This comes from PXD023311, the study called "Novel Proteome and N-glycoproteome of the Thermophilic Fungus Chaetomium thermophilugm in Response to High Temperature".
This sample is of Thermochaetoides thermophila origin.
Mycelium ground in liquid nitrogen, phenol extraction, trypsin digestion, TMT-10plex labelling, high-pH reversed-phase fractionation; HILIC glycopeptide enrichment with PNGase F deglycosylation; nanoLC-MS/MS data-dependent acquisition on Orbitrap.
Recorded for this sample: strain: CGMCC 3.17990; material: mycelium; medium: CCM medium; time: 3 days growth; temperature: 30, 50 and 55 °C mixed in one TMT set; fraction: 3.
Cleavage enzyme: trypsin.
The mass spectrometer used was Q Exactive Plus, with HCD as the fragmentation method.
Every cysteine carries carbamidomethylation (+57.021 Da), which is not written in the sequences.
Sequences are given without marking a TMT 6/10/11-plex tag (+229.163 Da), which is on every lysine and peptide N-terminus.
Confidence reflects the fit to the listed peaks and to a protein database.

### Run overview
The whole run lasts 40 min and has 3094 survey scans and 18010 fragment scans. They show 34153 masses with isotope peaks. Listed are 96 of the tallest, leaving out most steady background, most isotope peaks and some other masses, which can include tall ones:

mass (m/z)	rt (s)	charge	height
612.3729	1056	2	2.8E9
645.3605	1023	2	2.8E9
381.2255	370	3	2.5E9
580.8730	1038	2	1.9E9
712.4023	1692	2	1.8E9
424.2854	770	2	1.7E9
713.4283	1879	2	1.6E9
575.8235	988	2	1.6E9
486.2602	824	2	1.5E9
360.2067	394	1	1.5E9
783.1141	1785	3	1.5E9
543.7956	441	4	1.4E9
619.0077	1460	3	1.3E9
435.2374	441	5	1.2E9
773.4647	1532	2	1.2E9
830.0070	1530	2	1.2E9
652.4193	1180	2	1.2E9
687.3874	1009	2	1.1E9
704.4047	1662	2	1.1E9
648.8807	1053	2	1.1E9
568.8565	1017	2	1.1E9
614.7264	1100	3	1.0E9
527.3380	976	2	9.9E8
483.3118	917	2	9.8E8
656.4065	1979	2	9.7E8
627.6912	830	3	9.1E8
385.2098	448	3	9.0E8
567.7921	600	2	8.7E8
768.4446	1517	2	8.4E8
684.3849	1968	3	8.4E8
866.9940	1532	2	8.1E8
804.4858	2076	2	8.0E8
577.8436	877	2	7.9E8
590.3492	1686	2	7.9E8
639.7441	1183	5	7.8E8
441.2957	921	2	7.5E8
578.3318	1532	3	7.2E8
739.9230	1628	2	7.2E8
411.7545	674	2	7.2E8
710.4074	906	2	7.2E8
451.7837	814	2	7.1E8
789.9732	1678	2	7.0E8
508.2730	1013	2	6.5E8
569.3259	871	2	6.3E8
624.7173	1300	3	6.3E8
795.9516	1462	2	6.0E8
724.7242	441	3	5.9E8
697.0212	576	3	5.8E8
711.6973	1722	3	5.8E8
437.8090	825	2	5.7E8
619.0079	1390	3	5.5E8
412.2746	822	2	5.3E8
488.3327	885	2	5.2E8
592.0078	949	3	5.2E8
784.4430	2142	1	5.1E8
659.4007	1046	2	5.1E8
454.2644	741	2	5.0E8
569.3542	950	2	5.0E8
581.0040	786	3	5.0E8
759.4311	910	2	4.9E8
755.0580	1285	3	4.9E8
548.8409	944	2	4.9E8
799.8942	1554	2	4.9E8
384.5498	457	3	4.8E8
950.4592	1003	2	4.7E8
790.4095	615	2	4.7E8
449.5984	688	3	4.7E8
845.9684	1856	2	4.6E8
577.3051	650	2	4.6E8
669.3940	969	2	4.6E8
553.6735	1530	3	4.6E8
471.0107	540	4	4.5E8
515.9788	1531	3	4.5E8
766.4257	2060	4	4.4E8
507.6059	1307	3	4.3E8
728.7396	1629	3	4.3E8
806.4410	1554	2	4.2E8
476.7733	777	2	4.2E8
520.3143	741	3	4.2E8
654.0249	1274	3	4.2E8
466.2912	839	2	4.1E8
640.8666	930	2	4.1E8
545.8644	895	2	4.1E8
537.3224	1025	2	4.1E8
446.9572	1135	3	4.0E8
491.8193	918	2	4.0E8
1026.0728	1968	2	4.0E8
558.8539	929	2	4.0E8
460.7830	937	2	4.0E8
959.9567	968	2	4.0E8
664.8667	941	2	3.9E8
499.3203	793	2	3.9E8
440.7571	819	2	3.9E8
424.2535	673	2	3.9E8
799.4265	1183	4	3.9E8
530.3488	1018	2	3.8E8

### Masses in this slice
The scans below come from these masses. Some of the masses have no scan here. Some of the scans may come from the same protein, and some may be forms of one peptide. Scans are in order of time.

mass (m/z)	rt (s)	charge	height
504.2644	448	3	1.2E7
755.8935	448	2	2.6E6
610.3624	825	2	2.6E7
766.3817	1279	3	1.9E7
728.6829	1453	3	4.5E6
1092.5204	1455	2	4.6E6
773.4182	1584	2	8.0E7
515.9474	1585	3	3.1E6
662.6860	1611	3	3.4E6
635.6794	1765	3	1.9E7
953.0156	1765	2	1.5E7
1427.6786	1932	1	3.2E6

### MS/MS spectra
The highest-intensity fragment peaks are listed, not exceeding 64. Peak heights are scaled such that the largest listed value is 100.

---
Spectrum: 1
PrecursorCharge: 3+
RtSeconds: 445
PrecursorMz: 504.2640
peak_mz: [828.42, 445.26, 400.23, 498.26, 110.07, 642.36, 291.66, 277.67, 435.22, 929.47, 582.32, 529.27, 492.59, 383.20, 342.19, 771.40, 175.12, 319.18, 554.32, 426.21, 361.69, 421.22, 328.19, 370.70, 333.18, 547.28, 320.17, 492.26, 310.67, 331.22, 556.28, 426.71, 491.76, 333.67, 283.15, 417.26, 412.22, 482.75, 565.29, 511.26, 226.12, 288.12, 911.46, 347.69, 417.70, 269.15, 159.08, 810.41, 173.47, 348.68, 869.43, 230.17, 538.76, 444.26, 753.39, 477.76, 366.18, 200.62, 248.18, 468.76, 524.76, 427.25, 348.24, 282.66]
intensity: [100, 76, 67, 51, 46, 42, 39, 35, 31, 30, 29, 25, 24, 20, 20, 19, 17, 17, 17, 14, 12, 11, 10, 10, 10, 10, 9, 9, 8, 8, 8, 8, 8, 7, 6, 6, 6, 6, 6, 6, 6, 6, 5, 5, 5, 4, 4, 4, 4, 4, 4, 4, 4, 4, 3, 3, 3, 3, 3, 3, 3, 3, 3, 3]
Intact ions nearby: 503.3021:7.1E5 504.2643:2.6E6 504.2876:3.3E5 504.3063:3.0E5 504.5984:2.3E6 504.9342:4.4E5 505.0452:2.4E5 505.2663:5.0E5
Annotation: y1 175.12 | y3 400.23 | y3²⁺ 200.62 | y4 529.27 | y5 642.36 | y6 771.40 | y7 828.42 | y8 929.47 | b1 331.22 | b2 445.26 | b3 582.32 | b3²⁺ 291.66 | b4²⁺ 342.19 | b5²⁺ 370.70 | b6 869.43 | b6²⁺ 435.22 | b7²⁺ 491.76 | b8²⁺ 556.28 | y3-NH3 383.20 | y4-H2O 511.26 | y6-H2O 753.39 | y7-H2O 810.41 | y8-H2O 911.46 | y9-H2O²⁺ 524.76 | b2-H2O 427.25 | b3-NH3 565.29 | b3-H2O²⁺ 282.66 | b3-NH3²⁺ 283.15 | b4-H2O²⁺ 333.18 | b4-NH3²⁺ 333.67 | b5-H2O²⁺ 361.69 | b6-H2O²⁺ 426.21 | b6-NH3²⁺ 426.71 | b7-H2O²⁺ 482.75 | b8-H2O²⁺ 547.28 | a2 417.26 | a3 554.32 | parent-H2O³⁺ 498.26 | int TG 159.08 | int PQ 226.12 | int TGE 288.12 | Imm-H 110.07 | intact tag 230.17 | b7²⁺ isotope 492.26
Sequences that fit:
* TNHTGELEPQR | 99%
Source protein: Putative ubiquitin binding protein (CTHT_0004050, G0RZS8, Chaetomium thermophilum)

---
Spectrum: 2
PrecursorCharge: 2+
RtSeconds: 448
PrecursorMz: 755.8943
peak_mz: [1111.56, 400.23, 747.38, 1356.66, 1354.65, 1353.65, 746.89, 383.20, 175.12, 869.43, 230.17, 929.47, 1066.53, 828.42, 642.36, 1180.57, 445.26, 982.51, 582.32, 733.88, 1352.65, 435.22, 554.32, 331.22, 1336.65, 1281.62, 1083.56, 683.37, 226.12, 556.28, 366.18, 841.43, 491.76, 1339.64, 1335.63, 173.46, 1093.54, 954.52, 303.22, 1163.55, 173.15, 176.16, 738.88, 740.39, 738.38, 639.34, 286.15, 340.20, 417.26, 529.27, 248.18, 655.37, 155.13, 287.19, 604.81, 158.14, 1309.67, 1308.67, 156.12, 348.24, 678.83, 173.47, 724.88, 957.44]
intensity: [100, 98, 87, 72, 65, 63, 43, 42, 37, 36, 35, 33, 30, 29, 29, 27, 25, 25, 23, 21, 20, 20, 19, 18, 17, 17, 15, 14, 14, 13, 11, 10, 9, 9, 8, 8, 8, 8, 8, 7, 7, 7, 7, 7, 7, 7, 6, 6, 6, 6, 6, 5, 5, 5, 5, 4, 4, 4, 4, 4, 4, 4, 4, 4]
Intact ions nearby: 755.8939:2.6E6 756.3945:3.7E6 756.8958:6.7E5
The same neutral mass as scan 1, in a different charge state and at about the same time. The peaks in common include scan 1's b7²⁺, b8²⁺, y1, y3, y4, y5, y7 and y8.
Annotation: y1 175.12 | y3 400.23 | y4 529.27 | y5 642.36 | y7 828.42 | y8 929.47 | y9 1066.53 | y10 1180.57 | b1 331.22 | b2 445.26 | b3 582.32 | b4 683.37 | b5 740.39 | b6 869.43 | b6²⁺ 435.22 | b7 982.51 | b7²⁺ 491.76 | b8 1111.56 | b8²⁺ 556.28 | b9²⁺ 604.81 | y2-NH3 286.15 | y3-NH3 383.20 | y10-NH3 1163.55 | b8-H2O 1093.54 | a1 303.22 | a2 417.26 | a3 554.32 | a4 655.37 | a6 841.43 | a7 954.52 | a8 1083.56 | parent-H2O²⁺ 746.89 | parent-NH3²⁺ 747.38 | int PQ 226.12 | intact tag 230.17
Sequences that fit:
* TNHTGELEPQR | 99%
Source protein: Putative ubiquitin binding protein (CTHT_0004050, G0RZS8, Chaetomium thermophilum)

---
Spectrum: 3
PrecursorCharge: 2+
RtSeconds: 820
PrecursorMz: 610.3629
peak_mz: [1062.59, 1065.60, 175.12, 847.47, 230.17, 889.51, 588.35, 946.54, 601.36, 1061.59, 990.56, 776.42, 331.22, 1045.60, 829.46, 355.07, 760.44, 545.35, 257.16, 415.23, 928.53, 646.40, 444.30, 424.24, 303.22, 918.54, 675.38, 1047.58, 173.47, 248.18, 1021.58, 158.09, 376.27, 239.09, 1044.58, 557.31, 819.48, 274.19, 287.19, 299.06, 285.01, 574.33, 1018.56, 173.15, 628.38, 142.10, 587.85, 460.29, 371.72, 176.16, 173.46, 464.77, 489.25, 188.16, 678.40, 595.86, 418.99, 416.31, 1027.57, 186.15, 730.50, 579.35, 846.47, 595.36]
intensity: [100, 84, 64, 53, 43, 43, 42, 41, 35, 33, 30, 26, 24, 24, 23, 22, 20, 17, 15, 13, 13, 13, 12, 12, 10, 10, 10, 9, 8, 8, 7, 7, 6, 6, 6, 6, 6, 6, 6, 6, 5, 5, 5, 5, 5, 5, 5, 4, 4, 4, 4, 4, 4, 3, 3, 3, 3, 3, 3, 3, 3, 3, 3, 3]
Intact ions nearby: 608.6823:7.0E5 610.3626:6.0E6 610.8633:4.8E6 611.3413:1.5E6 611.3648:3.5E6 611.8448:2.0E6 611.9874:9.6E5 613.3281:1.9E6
Annotation: y1 175.12 | y2 274.19 | y4 460.29 | y5 574.33 | y6 675.38 | y7 776.42 | y8 889.51 | b1 331.22 | b2 444.30 | b3 545.35 | b4 646.40 | b5 760.44 | b6 847.47 | b7 946.54 | b8 1045.60 | y1-NH3 158.09 | y2-NH3 257.16 | y5-NH3 557.31 | b4-H2O 628.38 | b6-H2O 829.46 | b7-H2O 928.53 | a1 303.22 | a2 416.31 | a6 819.48 | a7 918.54 | parent-H2O²⁺ 601.36 | intact tag 230.17
Sequences that fit:
* TLTTNSVVR | 99%
Source protein: Putative ubiquitin binding protein (CTHT_0004050, G0RZS8, Chaetomium thermophilum)

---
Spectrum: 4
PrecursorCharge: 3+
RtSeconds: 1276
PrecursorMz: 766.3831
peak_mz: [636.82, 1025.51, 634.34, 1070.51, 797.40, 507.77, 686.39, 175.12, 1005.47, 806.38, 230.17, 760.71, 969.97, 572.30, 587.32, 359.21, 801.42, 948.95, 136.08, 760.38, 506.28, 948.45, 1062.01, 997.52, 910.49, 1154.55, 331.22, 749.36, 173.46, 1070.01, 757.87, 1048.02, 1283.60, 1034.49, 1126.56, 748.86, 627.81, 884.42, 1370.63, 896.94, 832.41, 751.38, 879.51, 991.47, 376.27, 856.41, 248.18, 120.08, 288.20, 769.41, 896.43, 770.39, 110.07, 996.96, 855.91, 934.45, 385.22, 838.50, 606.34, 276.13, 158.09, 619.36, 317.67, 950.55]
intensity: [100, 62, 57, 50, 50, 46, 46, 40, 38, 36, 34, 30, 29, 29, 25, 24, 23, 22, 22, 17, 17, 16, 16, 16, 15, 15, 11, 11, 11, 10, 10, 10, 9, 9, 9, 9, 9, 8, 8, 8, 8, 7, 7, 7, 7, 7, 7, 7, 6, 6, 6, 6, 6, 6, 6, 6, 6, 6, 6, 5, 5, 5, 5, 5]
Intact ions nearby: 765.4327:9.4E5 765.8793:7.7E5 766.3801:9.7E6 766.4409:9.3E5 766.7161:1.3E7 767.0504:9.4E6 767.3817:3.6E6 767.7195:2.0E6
Annotation: y1 175.12 | y2 288.20 | y5 587.32 | y6 686.39 | y7 801.42 | y9²⁺ 507.77 | y10²⁺ 572.30 | y11²⁺ 636.82 | y14²⁺ 832.41 | y15²⁺ 896.43 | y16²⁺ 969.97 | b1 359.21 | b2 506.28 | b3 634.34 | b4 797.40 | b5 910.49 | b6 1025.51 | b7 1154.55 | b8 1283.60 | b10²⁺ 748.86 | b11²⁺ 806.38 | b12²⁺ 855.91 | b13²⁺ 884.42 | b14²⁺ 948.45 | b15²⁺ 1005.47 | b16²⁺ 1062.01 | y1-NH3 158.09 | y3-NH3 385.22 | y9-NH3 997.52 | y10-NH3 1126.56 | y11-H2O²⁺ 627.81 | y12-NH3 1370.63 | b15-NH3²⁺ 996.96 | a1 331.22 | a3 606.34 | a4 769.41 | parent-H2O³⁺ 760.38 | parent-NH3³⁺ 760.71 | int FQ 276.13 | Imm-F 120.08 | Imm-Y 136.08 | intact tag 230.17 | b10²⁺ isotope 749.36 | b12²⁺ isotope 856.41 | y15²⁺ isotope 896.94 | b14²⁺ isotope 948.95
Sequences that fit:
* EFQYIDEEGRDVGQNIR | 99%
Source protein: ENTH domain-containing protein (CTHT_0042580, G0SAK2, Chaetomium thermophilum)

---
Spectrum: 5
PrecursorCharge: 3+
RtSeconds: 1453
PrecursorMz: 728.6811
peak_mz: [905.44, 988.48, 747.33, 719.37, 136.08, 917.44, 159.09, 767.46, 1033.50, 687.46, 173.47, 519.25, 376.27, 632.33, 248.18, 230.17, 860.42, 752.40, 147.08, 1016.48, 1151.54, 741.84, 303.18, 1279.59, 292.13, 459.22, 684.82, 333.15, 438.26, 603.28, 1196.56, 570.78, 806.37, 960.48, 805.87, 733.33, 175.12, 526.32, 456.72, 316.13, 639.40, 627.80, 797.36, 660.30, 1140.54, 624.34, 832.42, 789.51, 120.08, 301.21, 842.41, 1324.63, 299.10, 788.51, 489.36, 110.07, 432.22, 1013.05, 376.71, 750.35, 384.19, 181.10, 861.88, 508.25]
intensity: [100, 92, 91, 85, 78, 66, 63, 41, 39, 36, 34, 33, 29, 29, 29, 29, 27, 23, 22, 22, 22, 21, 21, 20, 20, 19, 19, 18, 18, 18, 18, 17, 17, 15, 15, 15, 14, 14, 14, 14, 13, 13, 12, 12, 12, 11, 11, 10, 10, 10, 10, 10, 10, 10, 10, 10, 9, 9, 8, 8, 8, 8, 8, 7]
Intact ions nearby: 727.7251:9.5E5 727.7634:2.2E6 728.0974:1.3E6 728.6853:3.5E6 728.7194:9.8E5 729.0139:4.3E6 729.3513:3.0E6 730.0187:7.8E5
Annotation: y1 175.12 | y2 303.18 | y3 432.22 | y4 519.25 | y5 632.33 | y6 719.37 | y7 905.44 | y8 1033.50 | y9 1196.56 | y11 1324.63 | b3 603.28 | b4 660.30 | b5 747.33 | b6 860.42 | b7 917.44 | b8 988.48 | b9 1151.54 | b10 1279.59 | y8-NH3 1016.48 | y8-H2O²⁺ 508.25 | b6-H2O 842.41 | a6 832.42 | a8 960.48 | int YQ 292.13 | Imm-Y 136.08 | Imm-W 159.09 | intact tag 230.17
Sequences that fit:
* EEDGSIGAYQWSLSEQR | 99%
Source protein: Putative ubiquitin binding protein (CTHT_0004050, G0RZS8, Chaetomium thermophilum)

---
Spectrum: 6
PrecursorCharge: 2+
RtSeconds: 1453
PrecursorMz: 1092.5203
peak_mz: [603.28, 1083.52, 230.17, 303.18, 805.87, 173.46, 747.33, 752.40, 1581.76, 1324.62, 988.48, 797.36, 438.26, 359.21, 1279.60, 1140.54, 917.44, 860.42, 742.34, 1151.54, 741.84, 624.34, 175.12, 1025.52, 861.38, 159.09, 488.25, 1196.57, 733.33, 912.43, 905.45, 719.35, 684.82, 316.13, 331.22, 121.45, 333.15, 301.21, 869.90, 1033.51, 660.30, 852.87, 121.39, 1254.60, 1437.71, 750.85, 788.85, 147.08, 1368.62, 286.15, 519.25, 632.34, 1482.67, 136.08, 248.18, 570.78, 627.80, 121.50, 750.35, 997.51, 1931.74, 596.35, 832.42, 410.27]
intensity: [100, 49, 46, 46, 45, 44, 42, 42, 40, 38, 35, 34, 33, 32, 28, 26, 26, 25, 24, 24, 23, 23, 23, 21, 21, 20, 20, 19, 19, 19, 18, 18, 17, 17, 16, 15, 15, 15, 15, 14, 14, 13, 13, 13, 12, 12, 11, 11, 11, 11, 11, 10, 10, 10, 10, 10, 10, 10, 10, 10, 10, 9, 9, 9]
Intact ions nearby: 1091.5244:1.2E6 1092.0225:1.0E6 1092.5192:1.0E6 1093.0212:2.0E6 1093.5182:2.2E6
The same neutral mass as scan 5, at another charge and at about the same time. Shared peaks include that scan's y1, y2, y4, y5, y7, y8, y9 and y11.
Annotation: y1 175.12 | y2 303.18 | y4 519.25 | y5 632.34 | y7 905.45 | y8 1033.51 | y9 1196.57 | y11 1324.62 | y12 1437.71 | y14 1581.76 | b1 359.21 | b2 488.25 | b3 603.28 | b4 660.30 | b5 747.33 | b6 860.42 | b7 917.44 | b8 988.48 | b9 1151.54 | b10 1279.60 | y2-NH3 286.15 | a1 331.22 | a6 832.42 | parent-H2O²⁺ 1083.52 | Imm-Y 136.08 | Imm-W 159.09 | intact tag 230.17
Sequences that fit:
* EEDGSIGAYQWSLSEQR | 99%
Source protein: Putative ubiquitin binding protein (CTHT_0004050, G0RZS8, Chaetomium thermophilum)

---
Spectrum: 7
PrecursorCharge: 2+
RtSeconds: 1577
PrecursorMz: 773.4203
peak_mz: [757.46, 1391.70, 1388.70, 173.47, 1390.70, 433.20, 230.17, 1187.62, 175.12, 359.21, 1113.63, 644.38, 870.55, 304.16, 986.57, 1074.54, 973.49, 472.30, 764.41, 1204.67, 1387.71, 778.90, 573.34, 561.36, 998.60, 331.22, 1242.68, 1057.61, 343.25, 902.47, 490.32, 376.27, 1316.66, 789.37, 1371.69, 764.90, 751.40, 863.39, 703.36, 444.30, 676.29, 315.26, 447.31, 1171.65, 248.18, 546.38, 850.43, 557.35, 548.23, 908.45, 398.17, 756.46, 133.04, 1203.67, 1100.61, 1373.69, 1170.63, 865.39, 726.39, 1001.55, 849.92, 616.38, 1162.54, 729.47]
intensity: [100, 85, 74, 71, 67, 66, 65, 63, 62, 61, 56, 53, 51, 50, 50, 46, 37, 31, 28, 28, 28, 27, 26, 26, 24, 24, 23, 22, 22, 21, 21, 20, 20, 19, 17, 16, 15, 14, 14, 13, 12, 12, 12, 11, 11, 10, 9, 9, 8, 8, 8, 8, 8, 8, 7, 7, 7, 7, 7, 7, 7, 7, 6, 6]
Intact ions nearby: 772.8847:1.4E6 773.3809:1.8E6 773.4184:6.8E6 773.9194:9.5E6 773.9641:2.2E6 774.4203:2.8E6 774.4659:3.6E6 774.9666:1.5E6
Annotation: y1 175.12 | y2 304.16 | y3 433.20 | y4 548.23 | y5 676.29 | y6 789.37 | y8 973.49 | y9 1074.54 | y10 1187.62 | b1 359.21 | b2 472.30 | b3 573.34 | b4 644.38 | b5 757.46 | b6 870.55 | b7 998.60 | b8 1113.63 | b9 1242.68 | a1 331.22 | a2 444.30 | a4 616.38 | a5 729.47 | parent-H2O²⁺ 764.41 | parent-NH3²⁺ 764.90 | intact tag 230.17
Sequences that fit:
* ELTALIQDEER | 99%
Source protein: ENTH domain-containing protein (CTHT_0042580, G0SAK2, Chaetomium thermophilum)

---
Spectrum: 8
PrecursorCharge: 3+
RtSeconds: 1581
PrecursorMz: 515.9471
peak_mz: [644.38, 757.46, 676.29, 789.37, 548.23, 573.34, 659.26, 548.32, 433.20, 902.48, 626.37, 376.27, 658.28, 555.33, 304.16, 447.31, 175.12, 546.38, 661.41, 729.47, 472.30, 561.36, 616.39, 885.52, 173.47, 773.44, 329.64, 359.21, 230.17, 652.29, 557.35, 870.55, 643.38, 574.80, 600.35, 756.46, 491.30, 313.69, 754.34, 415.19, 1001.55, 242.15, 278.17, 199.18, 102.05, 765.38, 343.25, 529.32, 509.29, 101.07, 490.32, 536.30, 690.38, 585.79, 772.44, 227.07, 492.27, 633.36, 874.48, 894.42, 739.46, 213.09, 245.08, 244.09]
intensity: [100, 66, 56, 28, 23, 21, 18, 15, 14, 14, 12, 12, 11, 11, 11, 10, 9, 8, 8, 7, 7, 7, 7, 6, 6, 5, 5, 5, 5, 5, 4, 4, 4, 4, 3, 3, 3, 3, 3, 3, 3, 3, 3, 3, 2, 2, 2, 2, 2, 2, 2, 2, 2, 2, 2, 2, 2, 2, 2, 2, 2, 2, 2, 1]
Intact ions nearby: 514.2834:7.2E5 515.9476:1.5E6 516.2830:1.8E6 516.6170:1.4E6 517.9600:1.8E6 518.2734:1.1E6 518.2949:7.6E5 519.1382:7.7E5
Same neutral mass as scan 7, in a different charge state and at about the same time. Shared peaks include that scan's b5, b6, y1, y2, y3, y4, y5 and y6.
Annotation: y1 175.12 | y2 304.16 | y3 433.20 | y4 548.23 | y5 676.29 | y6 789.37 | b1 359.21 | b2 472.30 | b3 573.34 | b4 644.38 | b5 757.46 | b6 870.55 | y3-H2O 415.19 | y5-H2O 658.28 | y5-NH3 659.26 | y5-H2O²⁺ 329.64 | b3-H2O 555.33 | b4-H2O 626.37 | b5-H2O 739.46 | a4 616.39 | a5 729.47 | int DE-H2O 227.07 | int IQ 242.15 | int QD 244.09 | int DE 245.08 | Imm-Q 101.07 | Imm-E 102.05 | intact tag 230.17
Sequences that fit:
* ELTALIQDEER | 99%
Source protein: ENTH domain-containing protein (CTHT_0042580, G0SAK2, Chaetomium thermophilum)

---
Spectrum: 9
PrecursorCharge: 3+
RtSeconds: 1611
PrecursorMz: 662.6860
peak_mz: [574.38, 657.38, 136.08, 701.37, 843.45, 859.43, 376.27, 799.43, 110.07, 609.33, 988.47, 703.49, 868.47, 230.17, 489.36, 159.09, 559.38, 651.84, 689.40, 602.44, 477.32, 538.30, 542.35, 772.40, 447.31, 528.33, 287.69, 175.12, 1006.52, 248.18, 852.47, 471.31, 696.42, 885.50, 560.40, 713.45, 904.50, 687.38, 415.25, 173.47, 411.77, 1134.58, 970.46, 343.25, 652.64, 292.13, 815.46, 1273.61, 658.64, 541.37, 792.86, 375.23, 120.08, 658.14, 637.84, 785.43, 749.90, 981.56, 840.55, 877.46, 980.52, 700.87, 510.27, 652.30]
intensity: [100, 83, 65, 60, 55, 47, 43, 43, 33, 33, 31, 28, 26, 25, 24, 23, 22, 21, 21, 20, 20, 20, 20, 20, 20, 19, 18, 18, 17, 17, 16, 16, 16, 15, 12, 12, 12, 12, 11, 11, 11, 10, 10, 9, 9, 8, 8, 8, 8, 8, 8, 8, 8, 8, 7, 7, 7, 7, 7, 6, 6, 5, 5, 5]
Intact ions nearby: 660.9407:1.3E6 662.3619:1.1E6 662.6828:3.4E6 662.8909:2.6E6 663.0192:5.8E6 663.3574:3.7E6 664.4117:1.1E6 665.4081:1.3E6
Annotation: y1 376.27 | y2 477.32 | y3 574.38 | y3²⁺ 287.69 | y4 689.40 | y5 852.47 | y6 980.52 | b2 415.25 | b3 528.33 | b4 657.38 | b5 843.45 | b6 1006.52 | b7 1134.58 | a5 815.46 | Imm-Y 136.08 | Imm-W 159.09 | intact tag 230.17
Sequences that fit:
* NAIEWYQYDPTK | 90%
Source protein: Acyl-CoA desaturase (CTHT_0029500, G0S862, Chaetomium thermophilum)

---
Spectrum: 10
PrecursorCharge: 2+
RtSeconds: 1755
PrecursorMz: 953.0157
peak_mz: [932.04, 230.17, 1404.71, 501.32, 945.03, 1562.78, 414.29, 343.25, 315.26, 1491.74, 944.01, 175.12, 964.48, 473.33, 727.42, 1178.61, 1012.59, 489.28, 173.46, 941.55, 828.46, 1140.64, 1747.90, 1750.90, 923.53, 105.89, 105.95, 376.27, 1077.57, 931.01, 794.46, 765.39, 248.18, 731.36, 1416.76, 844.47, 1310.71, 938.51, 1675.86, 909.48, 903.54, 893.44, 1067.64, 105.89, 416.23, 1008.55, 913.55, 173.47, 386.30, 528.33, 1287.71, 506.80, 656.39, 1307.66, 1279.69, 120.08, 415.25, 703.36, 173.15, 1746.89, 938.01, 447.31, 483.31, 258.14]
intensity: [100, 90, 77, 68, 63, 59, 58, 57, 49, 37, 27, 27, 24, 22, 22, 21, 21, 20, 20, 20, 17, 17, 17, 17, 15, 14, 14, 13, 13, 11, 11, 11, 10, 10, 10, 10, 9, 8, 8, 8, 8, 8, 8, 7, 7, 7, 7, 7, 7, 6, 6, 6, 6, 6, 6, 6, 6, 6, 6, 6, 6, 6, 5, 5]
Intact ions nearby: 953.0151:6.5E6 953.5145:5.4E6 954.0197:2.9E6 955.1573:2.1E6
Annotation: y1 175.12 | y4 489.28 | y6 765.39 | y7 893.44 | y8 964.48 | y9 1077.57 | y10 1178.61 | y11 1307.66 | y12 1404.71 | y13 1491.74 | y14 1562.78 | b1 343.25 | b2 414.29 | b3 501.32 | b5 727.42 | b6 828.46 | b7 941.55 | b8 1012.59 | b9 1140.64 | b10 1287.71 | b11 1416.76 | b3-H2O 483.31 | a1 315.26 | a2 386.30 | a3 473.33 | a7 913.55 | parent-H2O²⁺ 944.01 | Imm-F 120.08 | intact tag 230.17
Sequences that fit:
* IASPETIAQFEQSVR | 99%
Source protein: Putative ubiquitin binding protein (CTHT_0004050, G0RZS8, Chaetomium thermophilum)

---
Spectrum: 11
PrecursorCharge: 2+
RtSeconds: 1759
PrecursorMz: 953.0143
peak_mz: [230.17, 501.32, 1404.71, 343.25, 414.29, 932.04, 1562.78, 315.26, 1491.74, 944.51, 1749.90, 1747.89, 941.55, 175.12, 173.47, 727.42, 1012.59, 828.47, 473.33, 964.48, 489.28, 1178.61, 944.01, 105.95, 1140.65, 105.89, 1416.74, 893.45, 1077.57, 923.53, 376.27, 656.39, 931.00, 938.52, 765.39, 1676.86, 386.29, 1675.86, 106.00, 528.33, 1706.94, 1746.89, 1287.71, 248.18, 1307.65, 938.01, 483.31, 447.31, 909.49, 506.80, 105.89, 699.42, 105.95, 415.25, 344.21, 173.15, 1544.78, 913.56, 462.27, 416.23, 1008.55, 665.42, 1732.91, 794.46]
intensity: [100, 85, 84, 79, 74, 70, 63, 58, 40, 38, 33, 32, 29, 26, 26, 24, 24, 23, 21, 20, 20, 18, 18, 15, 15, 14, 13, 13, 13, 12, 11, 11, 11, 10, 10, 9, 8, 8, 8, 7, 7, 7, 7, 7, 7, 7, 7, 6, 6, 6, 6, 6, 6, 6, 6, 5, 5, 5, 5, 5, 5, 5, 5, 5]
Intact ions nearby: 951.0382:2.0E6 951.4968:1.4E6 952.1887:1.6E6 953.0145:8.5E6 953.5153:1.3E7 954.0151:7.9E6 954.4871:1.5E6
Same precursor as scan 10 and at about the same time. Shared peaks include scan 10's y7, y8, y9, y10, y11, y12, y13 and y14.
Annotation: y1 175.12 | y4 489.28 | y6 765.39 | y7 893.45 | y8 964.48 | y9 1077.57 | y10 1178.61 | y11 1307.65 | y12 1404.71 | y13 1491.74 | y14 1562.78 | b1 343.25 | b2 414.29 | b3 501.32 | b5 727.42 | b6 828.47 | b7 941.55 | b8 1012.59 | b9 1140.65 | b10 1287.71 | b11 1416.74 | b3-H2O 483.31 | b7-H2O 923.53 | a1 315.26 | a2 386.29 | a3 473.33 | a5 699.42 | a7 913.56 | parent-H2O²⁺ 944.01 | parent-NH3²⁺ 944.51 | intact tag 230.17
Sequences that fit:
* IASPETIAQFEQSVR | 99%
Source protein: Putative ubiquitin binding protein (CTHT_0004050, G0RZS8, Chaetomium thermophilum)

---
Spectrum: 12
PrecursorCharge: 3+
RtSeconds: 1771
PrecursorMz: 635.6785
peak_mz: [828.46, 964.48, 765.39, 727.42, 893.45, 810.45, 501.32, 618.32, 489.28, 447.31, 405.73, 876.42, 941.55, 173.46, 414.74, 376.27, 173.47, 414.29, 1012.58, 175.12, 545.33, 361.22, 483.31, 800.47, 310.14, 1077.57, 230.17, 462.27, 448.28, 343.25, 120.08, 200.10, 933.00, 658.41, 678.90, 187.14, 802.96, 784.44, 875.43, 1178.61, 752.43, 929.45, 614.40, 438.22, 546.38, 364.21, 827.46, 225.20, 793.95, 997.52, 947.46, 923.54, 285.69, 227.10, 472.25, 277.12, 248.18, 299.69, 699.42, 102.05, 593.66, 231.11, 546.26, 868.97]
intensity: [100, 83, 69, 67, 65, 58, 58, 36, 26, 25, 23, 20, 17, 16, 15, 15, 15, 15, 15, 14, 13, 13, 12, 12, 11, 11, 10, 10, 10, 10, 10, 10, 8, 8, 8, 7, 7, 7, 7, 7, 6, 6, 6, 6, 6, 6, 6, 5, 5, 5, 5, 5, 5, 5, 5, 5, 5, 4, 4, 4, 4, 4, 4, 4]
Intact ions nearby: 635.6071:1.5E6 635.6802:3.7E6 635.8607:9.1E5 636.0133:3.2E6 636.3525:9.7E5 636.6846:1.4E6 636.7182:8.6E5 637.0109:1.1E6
The same neutral mass as scan 11, at another charge and at about the same time. Shared peaks include scan 11's b8, y1, y4, y6, y7, y8, y9 and y10.
Annotation: y1 175.12 | y3 361.22 | y4 489.28 | y5 618.32 | y6 765.39 | y7 893.45 | y8 964.48 | y9 1077.57 | y10 1178.61 | b1 343.25 | b2 414.29 | b3 501.32 | b5 727.42 | b6 828.46 | b7 941.55 | b8 1012.58 | y4-NH3 472.25 | y7-H2O 875.43 | y7-NH3 876.42 | y7-H2O²⁺ 438.22 | y8-NH3 947.46 | b3-H2O 483.31 | b6-H2O 810.45 | b7-H2O 923.54 | a5 699.42 | a6 800.47 | int AQ 200.10 | int PE 227.10 | int FE 277.12 | Imm-E 102.05 | Imm-F 120.08 | intact tag 230.17
Sequences that fit:
* IASPETIAQFEQSVR | 99%
Source protein: Putative ubiquitin binding protein (CTHT_0004050, G0RZS8, Chaetomium thermophilum)

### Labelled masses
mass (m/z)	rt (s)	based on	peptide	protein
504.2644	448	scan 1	TNHTGELEPQR	Putative ubiquitin binding protein (G0RZS8)
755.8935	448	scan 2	TNHTGELEPQR	Putative ubiquitin binding protein (G0RZS8)
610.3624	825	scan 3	TLTTNSVVR	Putative ubiquitin binding protein (G0RZS8)
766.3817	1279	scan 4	EFQYIDEEGRDVGQNIR	ENTH domain-containing protein (G0SAK2)
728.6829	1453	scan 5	EEDGSIGAYQWSLSEQR	Putative ubiquitin binding protein (G0RZS8)
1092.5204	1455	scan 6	EEDGSIGAYQWSLSEQR	Putative ubiquitin binding protein (G0RZS8)
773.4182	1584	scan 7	ELTALIQDEER	ENTH domain-containing protein (G0SAK2)
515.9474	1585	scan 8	ELTALIQDEER	ENTH domain-containing protein (G0SAK2)
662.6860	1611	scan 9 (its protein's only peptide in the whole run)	NAIEWYQYDPTK	Acyl-CoA desaturase (G0S862) (rests on one peptide)
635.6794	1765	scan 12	IASPETIAQFEQSVR	Putative ubiquitin binding protein (G0RZS8)
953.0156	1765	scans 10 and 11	IASPETIAQFEQSVR	Putative ubiquitin binding protein (G0RZS8)
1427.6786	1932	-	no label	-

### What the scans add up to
- Scans 1, 2, 3, 5, 6, 10, 11 and 12: 4 peptides of Putative ubiquitin binding protein (CTHT_0004050, G0RZS8, Chaetomium thermophilum). These scans cover residues 185-204, 321-335 and 375-391 of its 803 residues.
- Scans 4, 7 and 8: 2 peptides of ENTH domain-containing protein (CTHT_0042580, G0SAK2, Chaetomium thermophilum). These scans cover residues 107-123 and 128-138 of its 578 residues.